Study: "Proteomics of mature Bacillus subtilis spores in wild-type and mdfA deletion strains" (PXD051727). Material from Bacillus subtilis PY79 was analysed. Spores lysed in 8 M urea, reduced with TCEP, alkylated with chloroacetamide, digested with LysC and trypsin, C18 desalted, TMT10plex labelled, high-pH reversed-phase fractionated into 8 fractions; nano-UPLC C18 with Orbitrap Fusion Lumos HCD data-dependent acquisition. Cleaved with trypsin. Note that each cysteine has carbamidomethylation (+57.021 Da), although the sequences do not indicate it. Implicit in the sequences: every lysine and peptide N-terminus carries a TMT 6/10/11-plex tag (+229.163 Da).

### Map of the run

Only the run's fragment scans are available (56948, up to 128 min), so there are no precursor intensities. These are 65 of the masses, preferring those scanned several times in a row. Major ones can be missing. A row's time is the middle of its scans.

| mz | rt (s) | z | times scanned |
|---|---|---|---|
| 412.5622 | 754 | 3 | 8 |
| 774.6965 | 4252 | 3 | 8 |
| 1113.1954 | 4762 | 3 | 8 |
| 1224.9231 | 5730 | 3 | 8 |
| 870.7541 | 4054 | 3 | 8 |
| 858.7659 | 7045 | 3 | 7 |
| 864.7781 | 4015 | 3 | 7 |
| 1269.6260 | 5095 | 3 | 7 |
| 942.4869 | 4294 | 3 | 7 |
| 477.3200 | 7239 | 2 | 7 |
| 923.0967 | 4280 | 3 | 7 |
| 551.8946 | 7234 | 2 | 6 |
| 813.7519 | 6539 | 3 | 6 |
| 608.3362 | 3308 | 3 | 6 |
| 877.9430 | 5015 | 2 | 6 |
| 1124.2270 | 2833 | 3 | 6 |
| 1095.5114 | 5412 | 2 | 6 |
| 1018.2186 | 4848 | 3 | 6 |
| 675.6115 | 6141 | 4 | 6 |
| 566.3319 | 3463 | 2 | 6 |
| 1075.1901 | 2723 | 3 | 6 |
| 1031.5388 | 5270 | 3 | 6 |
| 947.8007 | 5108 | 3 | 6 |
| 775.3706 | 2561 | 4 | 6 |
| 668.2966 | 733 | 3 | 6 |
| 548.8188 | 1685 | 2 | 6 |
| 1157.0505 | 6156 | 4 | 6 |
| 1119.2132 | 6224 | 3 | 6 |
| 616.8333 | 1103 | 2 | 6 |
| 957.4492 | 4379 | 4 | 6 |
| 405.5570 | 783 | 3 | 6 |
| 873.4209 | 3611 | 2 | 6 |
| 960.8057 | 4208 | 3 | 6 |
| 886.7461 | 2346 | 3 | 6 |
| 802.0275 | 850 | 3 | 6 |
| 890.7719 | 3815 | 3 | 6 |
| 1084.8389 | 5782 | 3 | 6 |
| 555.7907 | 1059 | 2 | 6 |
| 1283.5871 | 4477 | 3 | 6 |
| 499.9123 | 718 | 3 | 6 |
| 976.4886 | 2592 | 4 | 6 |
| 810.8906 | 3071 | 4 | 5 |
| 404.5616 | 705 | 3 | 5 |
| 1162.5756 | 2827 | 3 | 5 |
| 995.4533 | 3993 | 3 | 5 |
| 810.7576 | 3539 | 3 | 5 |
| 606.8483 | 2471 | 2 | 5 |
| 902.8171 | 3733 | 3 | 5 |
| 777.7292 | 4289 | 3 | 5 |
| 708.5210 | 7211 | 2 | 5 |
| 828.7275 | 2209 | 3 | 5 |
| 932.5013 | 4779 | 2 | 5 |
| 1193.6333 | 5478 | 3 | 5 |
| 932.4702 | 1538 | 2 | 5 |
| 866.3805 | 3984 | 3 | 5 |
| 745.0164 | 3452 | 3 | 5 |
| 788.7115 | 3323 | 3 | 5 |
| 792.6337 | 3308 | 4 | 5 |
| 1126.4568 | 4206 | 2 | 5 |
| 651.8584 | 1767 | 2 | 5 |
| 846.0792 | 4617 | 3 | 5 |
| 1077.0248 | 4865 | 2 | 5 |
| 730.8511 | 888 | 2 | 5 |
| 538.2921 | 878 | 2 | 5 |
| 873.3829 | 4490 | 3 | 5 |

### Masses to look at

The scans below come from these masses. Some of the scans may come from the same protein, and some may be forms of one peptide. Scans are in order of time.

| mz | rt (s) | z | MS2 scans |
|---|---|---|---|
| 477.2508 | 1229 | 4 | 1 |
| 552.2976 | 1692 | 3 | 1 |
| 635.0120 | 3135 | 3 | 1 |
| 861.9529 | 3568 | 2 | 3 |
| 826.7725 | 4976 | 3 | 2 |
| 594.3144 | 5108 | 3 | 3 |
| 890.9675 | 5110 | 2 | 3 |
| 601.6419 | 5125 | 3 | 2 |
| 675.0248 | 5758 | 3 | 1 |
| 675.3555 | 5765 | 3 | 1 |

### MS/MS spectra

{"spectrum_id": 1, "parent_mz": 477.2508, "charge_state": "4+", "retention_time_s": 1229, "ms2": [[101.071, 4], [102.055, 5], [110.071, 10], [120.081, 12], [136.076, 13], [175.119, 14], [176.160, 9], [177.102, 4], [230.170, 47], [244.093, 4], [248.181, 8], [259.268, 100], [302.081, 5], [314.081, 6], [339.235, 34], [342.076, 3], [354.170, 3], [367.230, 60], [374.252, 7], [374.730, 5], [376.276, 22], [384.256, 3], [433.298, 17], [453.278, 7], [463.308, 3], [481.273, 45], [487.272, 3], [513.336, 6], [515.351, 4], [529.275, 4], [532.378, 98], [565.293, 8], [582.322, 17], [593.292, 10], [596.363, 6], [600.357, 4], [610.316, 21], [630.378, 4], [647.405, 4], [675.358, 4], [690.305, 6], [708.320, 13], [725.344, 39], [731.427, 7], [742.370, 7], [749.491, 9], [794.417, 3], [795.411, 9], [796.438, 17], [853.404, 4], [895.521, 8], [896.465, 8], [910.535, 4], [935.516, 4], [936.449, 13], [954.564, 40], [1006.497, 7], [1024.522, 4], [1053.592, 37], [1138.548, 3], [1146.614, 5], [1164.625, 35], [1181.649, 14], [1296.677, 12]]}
Fragment matches:
- Q immonium, 101.071
- E immonium, 102.055
- H immonium, 110.071
- F immonium, 120.081
- y1, 175.119
- whole tag, 230.170
- internal-NE, 244.093
- a1, 339.235
- b4-H2O++, 354.170
- b1, 367.230
- y4++, 374.730
- a2, 453.278
- b2, 481.273
- y2-NH3, 515.351
- y2, 532.378
- a3, 582.322
- b3-NH3, 593.292
- b3, 610.316
- y3-NH3, 630.378
- y3, 647.405
- b4-NH3, 708.320
- b4, 725.344
- y4-NH3, 731.427
- b5, 853.404
- y5, 895.521
- y6-NH3, 935.516
- y7, 1053.592
- y8-NH3, 1164.625
- y8, 1181.649
- y9, 1296.677
Suggested sequence: HNEDQTGFTDKR - firm
Source protein: Uncharacterized protein YpzA (ypzA, O32007)

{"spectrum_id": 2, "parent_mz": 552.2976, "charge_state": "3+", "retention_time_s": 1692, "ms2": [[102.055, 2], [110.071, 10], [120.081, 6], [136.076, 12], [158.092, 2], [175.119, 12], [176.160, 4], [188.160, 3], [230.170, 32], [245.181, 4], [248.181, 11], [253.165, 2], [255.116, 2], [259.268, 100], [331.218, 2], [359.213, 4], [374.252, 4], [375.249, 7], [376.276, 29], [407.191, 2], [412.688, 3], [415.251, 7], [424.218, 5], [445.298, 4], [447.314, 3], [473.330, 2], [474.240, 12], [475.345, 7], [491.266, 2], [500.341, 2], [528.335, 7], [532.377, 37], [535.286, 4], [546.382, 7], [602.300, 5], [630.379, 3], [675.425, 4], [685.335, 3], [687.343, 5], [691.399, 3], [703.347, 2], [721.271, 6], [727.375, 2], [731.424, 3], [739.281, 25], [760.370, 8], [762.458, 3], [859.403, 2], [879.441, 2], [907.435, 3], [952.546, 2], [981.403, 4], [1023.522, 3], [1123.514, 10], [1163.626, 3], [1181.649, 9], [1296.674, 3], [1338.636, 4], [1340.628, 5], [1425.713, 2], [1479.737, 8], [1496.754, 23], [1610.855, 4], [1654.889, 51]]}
Compared with scan 1, this peptide measures about 251.10 Da lighter. Recurring here: scan 1's y1, y2, y8 and y9. Shifted by that mass: that scan's b3 to 359.213 (b1 here), b4 to 474.240 (b2 here), b5 to 602.300 (b3 here).
Fragment matches:
- E immonium, 102.055
- F immonium, 120.081
- y1-NH3, 158.092
- y1, 175.119
- whole tag, 230.170
- a1, 331.218
- b1, 359.213
- internal-TGFT, 407.191
- b2, 474.240
- y2, 532.377
- b3, 602.300
- y3-NH3, 630.379
- b4-H2O, 685.335
- b4, 703.347
- y4-NH3, 731.424
- b5, 760.370
- a6, 879.441
- b6, 907.435
- y6, 952.546
- b8, 1123.514
- y8, 1181.649
- y9, 1296.674
- prec, 1654.889
Suggested sequence: EDQTGFTDKR - firm
Source protein: Uncharacterized protein YpzA (ypzA, O32007)

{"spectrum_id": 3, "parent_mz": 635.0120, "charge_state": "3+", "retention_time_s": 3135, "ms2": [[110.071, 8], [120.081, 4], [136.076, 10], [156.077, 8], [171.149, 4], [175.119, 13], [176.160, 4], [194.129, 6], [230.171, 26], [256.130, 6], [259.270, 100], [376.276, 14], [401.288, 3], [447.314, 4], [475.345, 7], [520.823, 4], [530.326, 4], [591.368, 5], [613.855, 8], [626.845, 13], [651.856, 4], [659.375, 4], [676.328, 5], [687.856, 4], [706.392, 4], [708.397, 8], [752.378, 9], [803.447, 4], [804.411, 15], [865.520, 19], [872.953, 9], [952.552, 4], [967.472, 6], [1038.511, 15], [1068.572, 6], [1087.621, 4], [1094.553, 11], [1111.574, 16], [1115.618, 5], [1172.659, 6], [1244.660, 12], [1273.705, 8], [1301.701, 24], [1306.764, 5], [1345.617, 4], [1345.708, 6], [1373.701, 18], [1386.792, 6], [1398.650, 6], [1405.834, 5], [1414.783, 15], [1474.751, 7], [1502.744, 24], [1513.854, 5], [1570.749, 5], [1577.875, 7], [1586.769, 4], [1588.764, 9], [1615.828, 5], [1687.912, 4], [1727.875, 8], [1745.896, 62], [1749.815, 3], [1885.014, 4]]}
Fragment matches:
- Y immonium, 136.076
- y1, 175.119
- whole tag, 230.171
- y3, 401.288
- y4, 530.326
- y5, 659.375
- b3, 865.520
- b4, 952.552
- y8, 1038.511
- a5, 1087.621
- b5, 1115.618
- b6, 1244.660
- a7, 1345.708
- b7, 1373.701
- a8, 1474.751
- b8, 1502.744
- b9, 1615.828
Suggested sequence: YKDSYEEEILR - firm
Source protein: Uncharacterized oxidoreductase YrbE (yrbE, O05389)

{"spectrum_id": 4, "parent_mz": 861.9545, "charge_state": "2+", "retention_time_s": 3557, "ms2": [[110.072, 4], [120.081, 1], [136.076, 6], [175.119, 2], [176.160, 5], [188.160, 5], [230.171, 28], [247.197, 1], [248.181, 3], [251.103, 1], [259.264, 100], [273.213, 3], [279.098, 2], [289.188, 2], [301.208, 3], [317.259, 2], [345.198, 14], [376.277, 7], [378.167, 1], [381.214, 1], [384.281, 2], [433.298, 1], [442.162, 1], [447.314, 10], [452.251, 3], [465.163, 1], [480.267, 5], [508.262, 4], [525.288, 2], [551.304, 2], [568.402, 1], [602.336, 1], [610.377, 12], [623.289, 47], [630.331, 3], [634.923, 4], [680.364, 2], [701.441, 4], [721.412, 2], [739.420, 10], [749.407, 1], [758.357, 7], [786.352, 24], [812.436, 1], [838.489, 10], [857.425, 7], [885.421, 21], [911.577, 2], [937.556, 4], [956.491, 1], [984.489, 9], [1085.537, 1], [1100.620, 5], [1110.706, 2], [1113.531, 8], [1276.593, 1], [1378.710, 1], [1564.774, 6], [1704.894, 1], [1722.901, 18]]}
Fragment matches: no assignments
Suggested sequence: no peptide assigned

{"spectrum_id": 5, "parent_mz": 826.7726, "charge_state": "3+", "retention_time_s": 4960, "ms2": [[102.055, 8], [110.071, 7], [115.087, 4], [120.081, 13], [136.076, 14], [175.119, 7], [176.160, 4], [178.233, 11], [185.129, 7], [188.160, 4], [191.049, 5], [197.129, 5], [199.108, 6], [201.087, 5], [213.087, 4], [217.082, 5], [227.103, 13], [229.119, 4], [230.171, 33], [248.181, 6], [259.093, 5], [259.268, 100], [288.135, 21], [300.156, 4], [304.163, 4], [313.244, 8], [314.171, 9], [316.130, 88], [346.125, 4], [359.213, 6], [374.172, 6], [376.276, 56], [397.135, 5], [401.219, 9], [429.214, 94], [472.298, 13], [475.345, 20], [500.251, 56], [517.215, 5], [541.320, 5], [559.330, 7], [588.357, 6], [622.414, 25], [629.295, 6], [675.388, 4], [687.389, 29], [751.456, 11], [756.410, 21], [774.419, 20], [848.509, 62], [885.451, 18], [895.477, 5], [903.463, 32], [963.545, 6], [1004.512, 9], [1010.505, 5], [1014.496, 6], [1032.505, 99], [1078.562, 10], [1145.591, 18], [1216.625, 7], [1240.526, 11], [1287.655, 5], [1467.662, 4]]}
Fragment matches:
- E immonium, 102.055
- F immonium, 120.081
- internal-LA, 185.129
- internal-PE-CO, 199.108
- internal-DP, 213.087
- internal-SE, 217.082
- internal-PE, 227.103
- internal-LD, 229.119
- whole tag, 230.171
- internal-EE, 259.093
- internal-ALD, 300.156
- internal-ELA, 314.171
- internal-SEE, 346.125
- b1, 359.213
- internal-PEF, 374.172
- y1, 376.276
- b2, 472.298
- y2, 475.345
- b3-H2O, 541.320
- b3, 559.330
- y3, 622.414
- b4, 687.389
- y4, 751.456
- b5-H2O, 756.410
- b5, 774.419
- y5, 848.509
- b6-H2O, 885.451
- b6, 903.463
- y6, 963.545
- a7, 1004.512
- b7-H2O, 1014.496
- b7, 1032.505
- y7, 1078.562
- b8, 1145.591
- b9, 1216.625
- b10, 1287.655
Suggested sequence: ELSQSEELAALDDPEFVK - firm
Source protein: Uncharacterized protein YpzA (ypzA, O32007)

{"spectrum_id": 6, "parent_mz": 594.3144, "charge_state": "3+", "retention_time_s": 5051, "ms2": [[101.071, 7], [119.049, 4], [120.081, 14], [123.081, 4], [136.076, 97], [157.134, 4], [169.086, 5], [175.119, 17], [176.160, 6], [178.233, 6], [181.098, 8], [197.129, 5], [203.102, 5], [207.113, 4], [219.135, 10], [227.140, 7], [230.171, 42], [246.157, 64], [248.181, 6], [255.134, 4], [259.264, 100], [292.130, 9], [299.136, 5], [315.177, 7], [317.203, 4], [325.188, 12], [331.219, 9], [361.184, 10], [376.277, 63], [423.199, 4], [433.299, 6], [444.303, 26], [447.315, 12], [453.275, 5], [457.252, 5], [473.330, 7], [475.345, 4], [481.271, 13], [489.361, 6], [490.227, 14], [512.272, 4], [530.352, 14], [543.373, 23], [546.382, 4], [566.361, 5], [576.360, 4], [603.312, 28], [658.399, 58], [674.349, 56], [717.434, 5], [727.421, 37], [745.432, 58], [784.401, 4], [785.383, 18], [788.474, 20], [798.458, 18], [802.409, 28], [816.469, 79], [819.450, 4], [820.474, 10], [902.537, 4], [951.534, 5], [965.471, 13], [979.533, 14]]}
Fragment matches:
- Q immonium, 101.071
- Y immonium, 136.076
- y1, 175.119
- y3++, 181.098
- whole tag, 230.171
- y2, 246.157
- internal-YQ, 292.130
- b1, 331.219
- y3, 361.184
- b2, 444.303
- y4, 490.227
- b3, 543.373
- y5, 603.312
- b4, 658.399
- y6, 674.349
- a5, 717.434
- b5-H2O, 727.421
- b5, 745.432
- y7-H2O, 784.401
- y7-NH3, 785.383
- a6, 788.474
- b6-H2O, 798.458
- y7, 802.409
- b6, 816.469
- a7, 951.534
- y8, 965.471
- b7, 979.533
Suggested sequence: TLVDSAYQAIEDAR - firm
Source protein: Uncharacterized protein YpzA (ypzA, O32007)

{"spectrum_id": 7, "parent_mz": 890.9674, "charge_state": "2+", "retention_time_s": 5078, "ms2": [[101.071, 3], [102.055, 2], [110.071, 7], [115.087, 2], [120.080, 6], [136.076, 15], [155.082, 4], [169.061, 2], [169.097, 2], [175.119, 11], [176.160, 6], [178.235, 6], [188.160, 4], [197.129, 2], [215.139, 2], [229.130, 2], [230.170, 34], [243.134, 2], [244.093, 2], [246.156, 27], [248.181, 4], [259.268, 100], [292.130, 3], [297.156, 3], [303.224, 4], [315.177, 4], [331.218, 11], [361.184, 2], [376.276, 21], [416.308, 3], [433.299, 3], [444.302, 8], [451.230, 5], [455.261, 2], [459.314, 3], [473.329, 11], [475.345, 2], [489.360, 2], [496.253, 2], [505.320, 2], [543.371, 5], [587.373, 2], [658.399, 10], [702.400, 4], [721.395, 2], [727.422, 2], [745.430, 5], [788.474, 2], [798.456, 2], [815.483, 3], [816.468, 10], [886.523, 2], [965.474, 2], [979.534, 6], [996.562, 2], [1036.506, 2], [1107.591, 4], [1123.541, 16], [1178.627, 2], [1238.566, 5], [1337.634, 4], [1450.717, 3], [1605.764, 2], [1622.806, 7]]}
The same neutral mass as scan 6, in a different charge state and at about the same time. Recurring here: scan 6's b4, b5, b6, b7, y1, y2, y3 and y8.
Fragment matches:
- Q immonium, 101.071
- E immonium, 102.055
- Y immonium, 136.076
- y1, 175.119
- y2-NH3, 229.130
- whole tag, 230.170
- y2, 246.156
- a1, 303.224
- b1, 331.218
- y3, 361.184
- a2, 416.308
- b2, 444.302
- b3, 543.371
- b4, 658.399
- b5-H2O, 727.422
- b5, 745.430
- a6, 788.474
- b6-H2O, 798.456
- b6, 816.468
- y8, 965.474
- b7, 979.534
- y9, 1036.506
- b8, 1107.591
- y10, 1123.541
- b9, 1178.627
- y11, 1238.566
- y12, 1337.634
- y13, 1450.717
Suggested sequence: TLVDSAYQAIEDAR - firm
Source protein: Uncharacterized protein YpzA (ypzA, O32007)

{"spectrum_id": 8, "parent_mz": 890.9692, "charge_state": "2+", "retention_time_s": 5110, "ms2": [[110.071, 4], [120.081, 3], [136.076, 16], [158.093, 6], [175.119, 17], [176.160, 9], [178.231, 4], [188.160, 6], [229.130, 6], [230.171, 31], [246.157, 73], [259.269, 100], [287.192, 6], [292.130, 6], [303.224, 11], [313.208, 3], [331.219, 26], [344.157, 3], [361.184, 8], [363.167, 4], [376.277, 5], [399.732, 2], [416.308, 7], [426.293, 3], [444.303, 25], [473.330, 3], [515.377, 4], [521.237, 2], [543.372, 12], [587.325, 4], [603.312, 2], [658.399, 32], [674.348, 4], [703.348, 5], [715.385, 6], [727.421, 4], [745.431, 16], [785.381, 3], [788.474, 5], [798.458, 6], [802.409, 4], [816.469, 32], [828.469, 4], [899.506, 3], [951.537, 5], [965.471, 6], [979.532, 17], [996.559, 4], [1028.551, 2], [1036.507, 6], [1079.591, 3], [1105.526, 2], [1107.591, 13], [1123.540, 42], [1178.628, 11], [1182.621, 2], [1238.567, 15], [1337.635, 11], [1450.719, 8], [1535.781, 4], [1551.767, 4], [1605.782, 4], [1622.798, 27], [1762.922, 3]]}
The same neutral mass as scan 6, in a different charge state. The peaks in common include that scan's b7, y1, y2, y3, y5, y6, y7 and y8.
Fragment matches:
- Y immonium, 136.076
- y1-NH3, 158.093
- y1, 175.119
- y2-NH3, 229.130
- whole tag, 230.171
- y2, 246.157
- internal-YQ, 292.130
- a1, 303.224
- b1, 331.219
- y3-NH3, 344.157
- y3, 361.184
- internal-AYQ, 363.167
- a2, 416.308
- b2-H2O, 426.293
- b2, 444.303
- a3, 515.377
- b3, 543.372
- y5, 603.312
- b4, 658.399
- y6, 674.348
- b5-H2O, 727.421
- b5, 745.431
- y7-NH3, 785.381
- a6, 788.474
- b6-H2O, 798.458
- y7, 802.409
- b6, 816.469
- a7, 951.537
- y8, 965.471
- b7, 979.532
- y9, 1036.507
- a8, 1079.591
- y10-H2O, 1105.526
- b8, 1107.591
- y10, 1123.540
- b9, 1178.628
- y11, 1238.567
- y12, 1337.635
- y13, 1450.719
- b12, 1535.781
Suggested sequence: TLVDSAYQAIEDAR - firm
Source protein: Uncharacterized protein YpzA (ypzA, O32007)

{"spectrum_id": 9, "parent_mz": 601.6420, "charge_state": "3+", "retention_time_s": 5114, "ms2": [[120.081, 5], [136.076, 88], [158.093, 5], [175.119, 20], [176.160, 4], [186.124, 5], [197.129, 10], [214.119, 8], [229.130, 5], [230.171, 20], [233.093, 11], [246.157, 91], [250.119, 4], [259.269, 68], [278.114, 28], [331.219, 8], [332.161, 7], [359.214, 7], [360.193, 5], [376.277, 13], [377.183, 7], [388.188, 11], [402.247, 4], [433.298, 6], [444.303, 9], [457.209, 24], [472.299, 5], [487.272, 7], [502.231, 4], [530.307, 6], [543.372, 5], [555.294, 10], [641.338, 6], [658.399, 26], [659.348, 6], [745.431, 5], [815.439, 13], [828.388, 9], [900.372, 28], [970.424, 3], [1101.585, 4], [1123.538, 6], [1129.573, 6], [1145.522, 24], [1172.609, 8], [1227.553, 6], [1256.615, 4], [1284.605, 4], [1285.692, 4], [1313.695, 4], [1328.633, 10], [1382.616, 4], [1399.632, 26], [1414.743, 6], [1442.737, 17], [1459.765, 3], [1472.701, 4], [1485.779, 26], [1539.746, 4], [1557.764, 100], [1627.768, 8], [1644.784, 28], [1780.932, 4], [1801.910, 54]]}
Fragment matches: no assignments
Suggested sequence: none found

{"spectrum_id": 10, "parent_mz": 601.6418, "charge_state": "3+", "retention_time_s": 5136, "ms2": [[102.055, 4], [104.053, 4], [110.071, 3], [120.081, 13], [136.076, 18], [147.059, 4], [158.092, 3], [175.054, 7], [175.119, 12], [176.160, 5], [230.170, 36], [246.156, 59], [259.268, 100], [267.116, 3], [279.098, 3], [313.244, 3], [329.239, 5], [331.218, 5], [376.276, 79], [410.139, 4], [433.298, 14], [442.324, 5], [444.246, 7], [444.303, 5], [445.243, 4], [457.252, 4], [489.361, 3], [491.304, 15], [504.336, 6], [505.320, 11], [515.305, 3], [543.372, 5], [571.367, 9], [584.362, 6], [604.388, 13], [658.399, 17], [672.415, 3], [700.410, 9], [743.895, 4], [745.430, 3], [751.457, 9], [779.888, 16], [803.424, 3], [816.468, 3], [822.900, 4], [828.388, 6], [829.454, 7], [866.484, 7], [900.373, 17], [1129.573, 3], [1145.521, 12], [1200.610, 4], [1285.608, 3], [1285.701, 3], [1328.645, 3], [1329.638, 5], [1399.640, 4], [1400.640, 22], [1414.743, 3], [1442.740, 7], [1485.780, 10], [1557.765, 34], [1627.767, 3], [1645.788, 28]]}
Fragment matches: no assignments
Suggested sequence: no reliable match

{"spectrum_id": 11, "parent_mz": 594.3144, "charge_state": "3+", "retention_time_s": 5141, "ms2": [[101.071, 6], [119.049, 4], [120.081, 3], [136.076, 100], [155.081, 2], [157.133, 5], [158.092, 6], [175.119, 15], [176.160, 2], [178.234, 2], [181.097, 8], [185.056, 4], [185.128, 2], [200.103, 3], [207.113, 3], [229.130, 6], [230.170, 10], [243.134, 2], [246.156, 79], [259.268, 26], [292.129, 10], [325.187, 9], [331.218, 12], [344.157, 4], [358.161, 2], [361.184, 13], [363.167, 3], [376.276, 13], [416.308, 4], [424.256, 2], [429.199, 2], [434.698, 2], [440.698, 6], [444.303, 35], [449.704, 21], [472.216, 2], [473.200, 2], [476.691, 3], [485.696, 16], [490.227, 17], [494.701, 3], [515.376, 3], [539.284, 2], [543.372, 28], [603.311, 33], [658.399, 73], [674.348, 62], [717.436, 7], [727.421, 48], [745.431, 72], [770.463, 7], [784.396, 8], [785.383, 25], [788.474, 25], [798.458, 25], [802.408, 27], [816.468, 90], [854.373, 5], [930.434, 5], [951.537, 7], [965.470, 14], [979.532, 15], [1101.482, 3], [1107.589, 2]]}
Same precursor as scan 6. Recurring here: that scan's y2, y3, y3++, y4, y5, y6, y7 and y8.
Fragment matches:
- Q immonium, 101.071
- Y immonium, 136.076
- internal-AI-CO, 157.133
- y1-NH3, 158.092
- y1, 175.119
- y3++, 181.097
- internal-AI, 185.128
- internal-QA, 200.103
- y2-NH3, 229.130
- whole tag, 230.170
- internal-IE, 243.134
- y2, 246.156
- internal-YQ, 292.129
- b1, 331.218
- y3-NH3, 344.157
- internal-IED, 358.161
- y3, 361.184
- internal-AYQ, 363.167
- a2, 416.308
- internal-AIED, 429.199
- b2, 444.303
- y4-H2O, 472.216
- y4-NH3, 473.200
- y4, 490.227
- a3, 515.376
- b3, 543.372
- y5, 603.311
- b4, 658.399
- y6, 674.348
- a5, 717.436
- b5-H2O, 727.421
- b5, 745.431
- y7-H2O, 784.396
- y7-NH3, 785.383
- a6, 788.474
- b6-H2O, 798.458
- y7, 802.408
- b6, 816.468
- a7, 951.537
- y8, 965.470
- b7, 979.532
- b8, 1107.589
Suggested sequence: TLVDSAYQAIEDAR - firm
Source protein: Uncharacterized protein YpzA (ypzA, O32007)

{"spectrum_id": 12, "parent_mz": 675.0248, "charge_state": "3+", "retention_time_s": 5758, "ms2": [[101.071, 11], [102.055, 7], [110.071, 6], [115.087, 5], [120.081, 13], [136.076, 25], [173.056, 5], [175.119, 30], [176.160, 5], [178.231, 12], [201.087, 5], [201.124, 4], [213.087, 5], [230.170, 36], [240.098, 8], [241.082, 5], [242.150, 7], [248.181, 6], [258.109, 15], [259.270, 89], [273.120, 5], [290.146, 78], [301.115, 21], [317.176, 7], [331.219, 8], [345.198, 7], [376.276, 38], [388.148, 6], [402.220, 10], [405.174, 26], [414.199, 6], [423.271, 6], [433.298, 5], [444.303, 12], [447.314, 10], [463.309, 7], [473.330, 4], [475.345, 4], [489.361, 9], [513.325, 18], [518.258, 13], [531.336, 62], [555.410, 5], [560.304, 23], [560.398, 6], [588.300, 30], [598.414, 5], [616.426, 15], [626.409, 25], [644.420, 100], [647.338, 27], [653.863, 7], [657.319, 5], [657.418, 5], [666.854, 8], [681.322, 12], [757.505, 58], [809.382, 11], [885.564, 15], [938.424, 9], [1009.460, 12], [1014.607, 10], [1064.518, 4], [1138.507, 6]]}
Fragment matches:
- Q immonium, 101.071
- E immonium, 102.055
- Y immonium, 136.076
- y1, 175.119
- internal-EA, 201.087
- internal-IS, 201.124
- whole tag, 230.170
- internal-QE-H2O, 240.098
- internal-IQ, 242.150
- internal-QE, 258.109
- y2-NH3, 273.120
- y2, 290.146
- b1, 331.219
- y3-NH3, 388.148
- y3, 405.174
- b2, 444.303
- b3-H2O, 513.325
- y4, 518.258
- b3, 531.336
- a4, 616.426
- b4-H2O, 626.409
- b4, 644.420
- y5, 681.322
- b5, 757.505
- y6, 809.382
- b6, 885.564
- y7, 938.424
- y8, 1009.460
- b7, 1014.607
- y9, 1138.507
Suggested sequence: TISIIQEAEQYIN[Deamidated]DR - firm
Source protein: Uncharacterized oxidoreductase YuxG (yuxG, P40747)

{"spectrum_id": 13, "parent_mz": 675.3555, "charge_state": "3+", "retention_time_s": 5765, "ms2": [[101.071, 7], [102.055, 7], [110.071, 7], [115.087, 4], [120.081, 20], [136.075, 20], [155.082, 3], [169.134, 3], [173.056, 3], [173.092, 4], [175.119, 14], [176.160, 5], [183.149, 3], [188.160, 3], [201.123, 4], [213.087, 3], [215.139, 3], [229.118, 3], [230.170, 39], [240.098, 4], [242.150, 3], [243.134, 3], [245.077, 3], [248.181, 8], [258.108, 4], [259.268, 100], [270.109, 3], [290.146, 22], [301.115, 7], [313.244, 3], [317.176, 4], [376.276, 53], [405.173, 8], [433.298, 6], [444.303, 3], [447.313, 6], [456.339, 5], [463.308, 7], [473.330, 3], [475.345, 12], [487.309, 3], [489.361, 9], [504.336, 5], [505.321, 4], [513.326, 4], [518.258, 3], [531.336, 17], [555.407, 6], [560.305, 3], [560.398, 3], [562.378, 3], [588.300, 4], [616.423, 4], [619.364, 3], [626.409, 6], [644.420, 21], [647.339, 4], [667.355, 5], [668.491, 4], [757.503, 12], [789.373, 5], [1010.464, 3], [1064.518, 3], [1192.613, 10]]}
Fragment matches:
- Q immonium, 101.071
- E immonium, 102.055
- Y immonium, 136.075
- y1, 175.119
- whole tag, 230.170
- y2, 290.146
- y3, 405.173
- b2, 444.303
- b3-H2O, 513.326
- y4, 518.258
- b3, 531.336
- a4, 616.423
- b4-H2O, 626.409
- b4, 644.420
- b5, 757.503
Suggested sequence: TISIIQEAEQYIN[Deamidated]DR isolated at M+1 - good
Source protein: Uncharacterized oxidoreductase YuxG (yuxG, P40747)

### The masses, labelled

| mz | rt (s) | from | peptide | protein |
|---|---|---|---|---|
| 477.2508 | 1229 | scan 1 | HNEDQTGFTDKR | ypzA |
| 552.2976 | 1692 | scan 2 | EDQTGFTDKR | ypzA |
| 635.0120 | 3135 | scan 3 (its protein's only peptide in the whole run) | YKDSYEEEILR | yrbE (rests on one peptide) |
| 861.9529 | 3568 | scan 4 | unassigned | - |
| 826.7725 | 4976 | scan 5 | ELSQSEELAALDDPEFVK | ypzA |
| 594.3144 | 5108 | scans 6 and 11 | TLVDSAYQAIEDAR | ypzA |
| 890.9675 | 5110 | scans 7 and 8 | TLVDSAYQAIEDAR | ypzA |
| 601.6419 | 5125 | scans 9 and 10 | unassigned | - |
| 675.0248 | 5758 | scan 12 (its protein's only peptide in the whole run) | TISIIQEAEQYIN[Deamidated]DR | yuxG (rests on one peptide) |
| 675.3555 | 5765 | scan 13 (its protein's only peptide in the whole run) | TISIIQEAEQYIN[Deamidated]DR isolated at M+1 | yuxG (rests on one peptide) |

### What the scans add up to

- Scans 1, 2, 5, 6, 7, 8 and 11: 4 peptides of Uncharacterized protein YpzA (ypzA, O32007). These scans cover residues 6-17 and 40-71 of its 89 residues.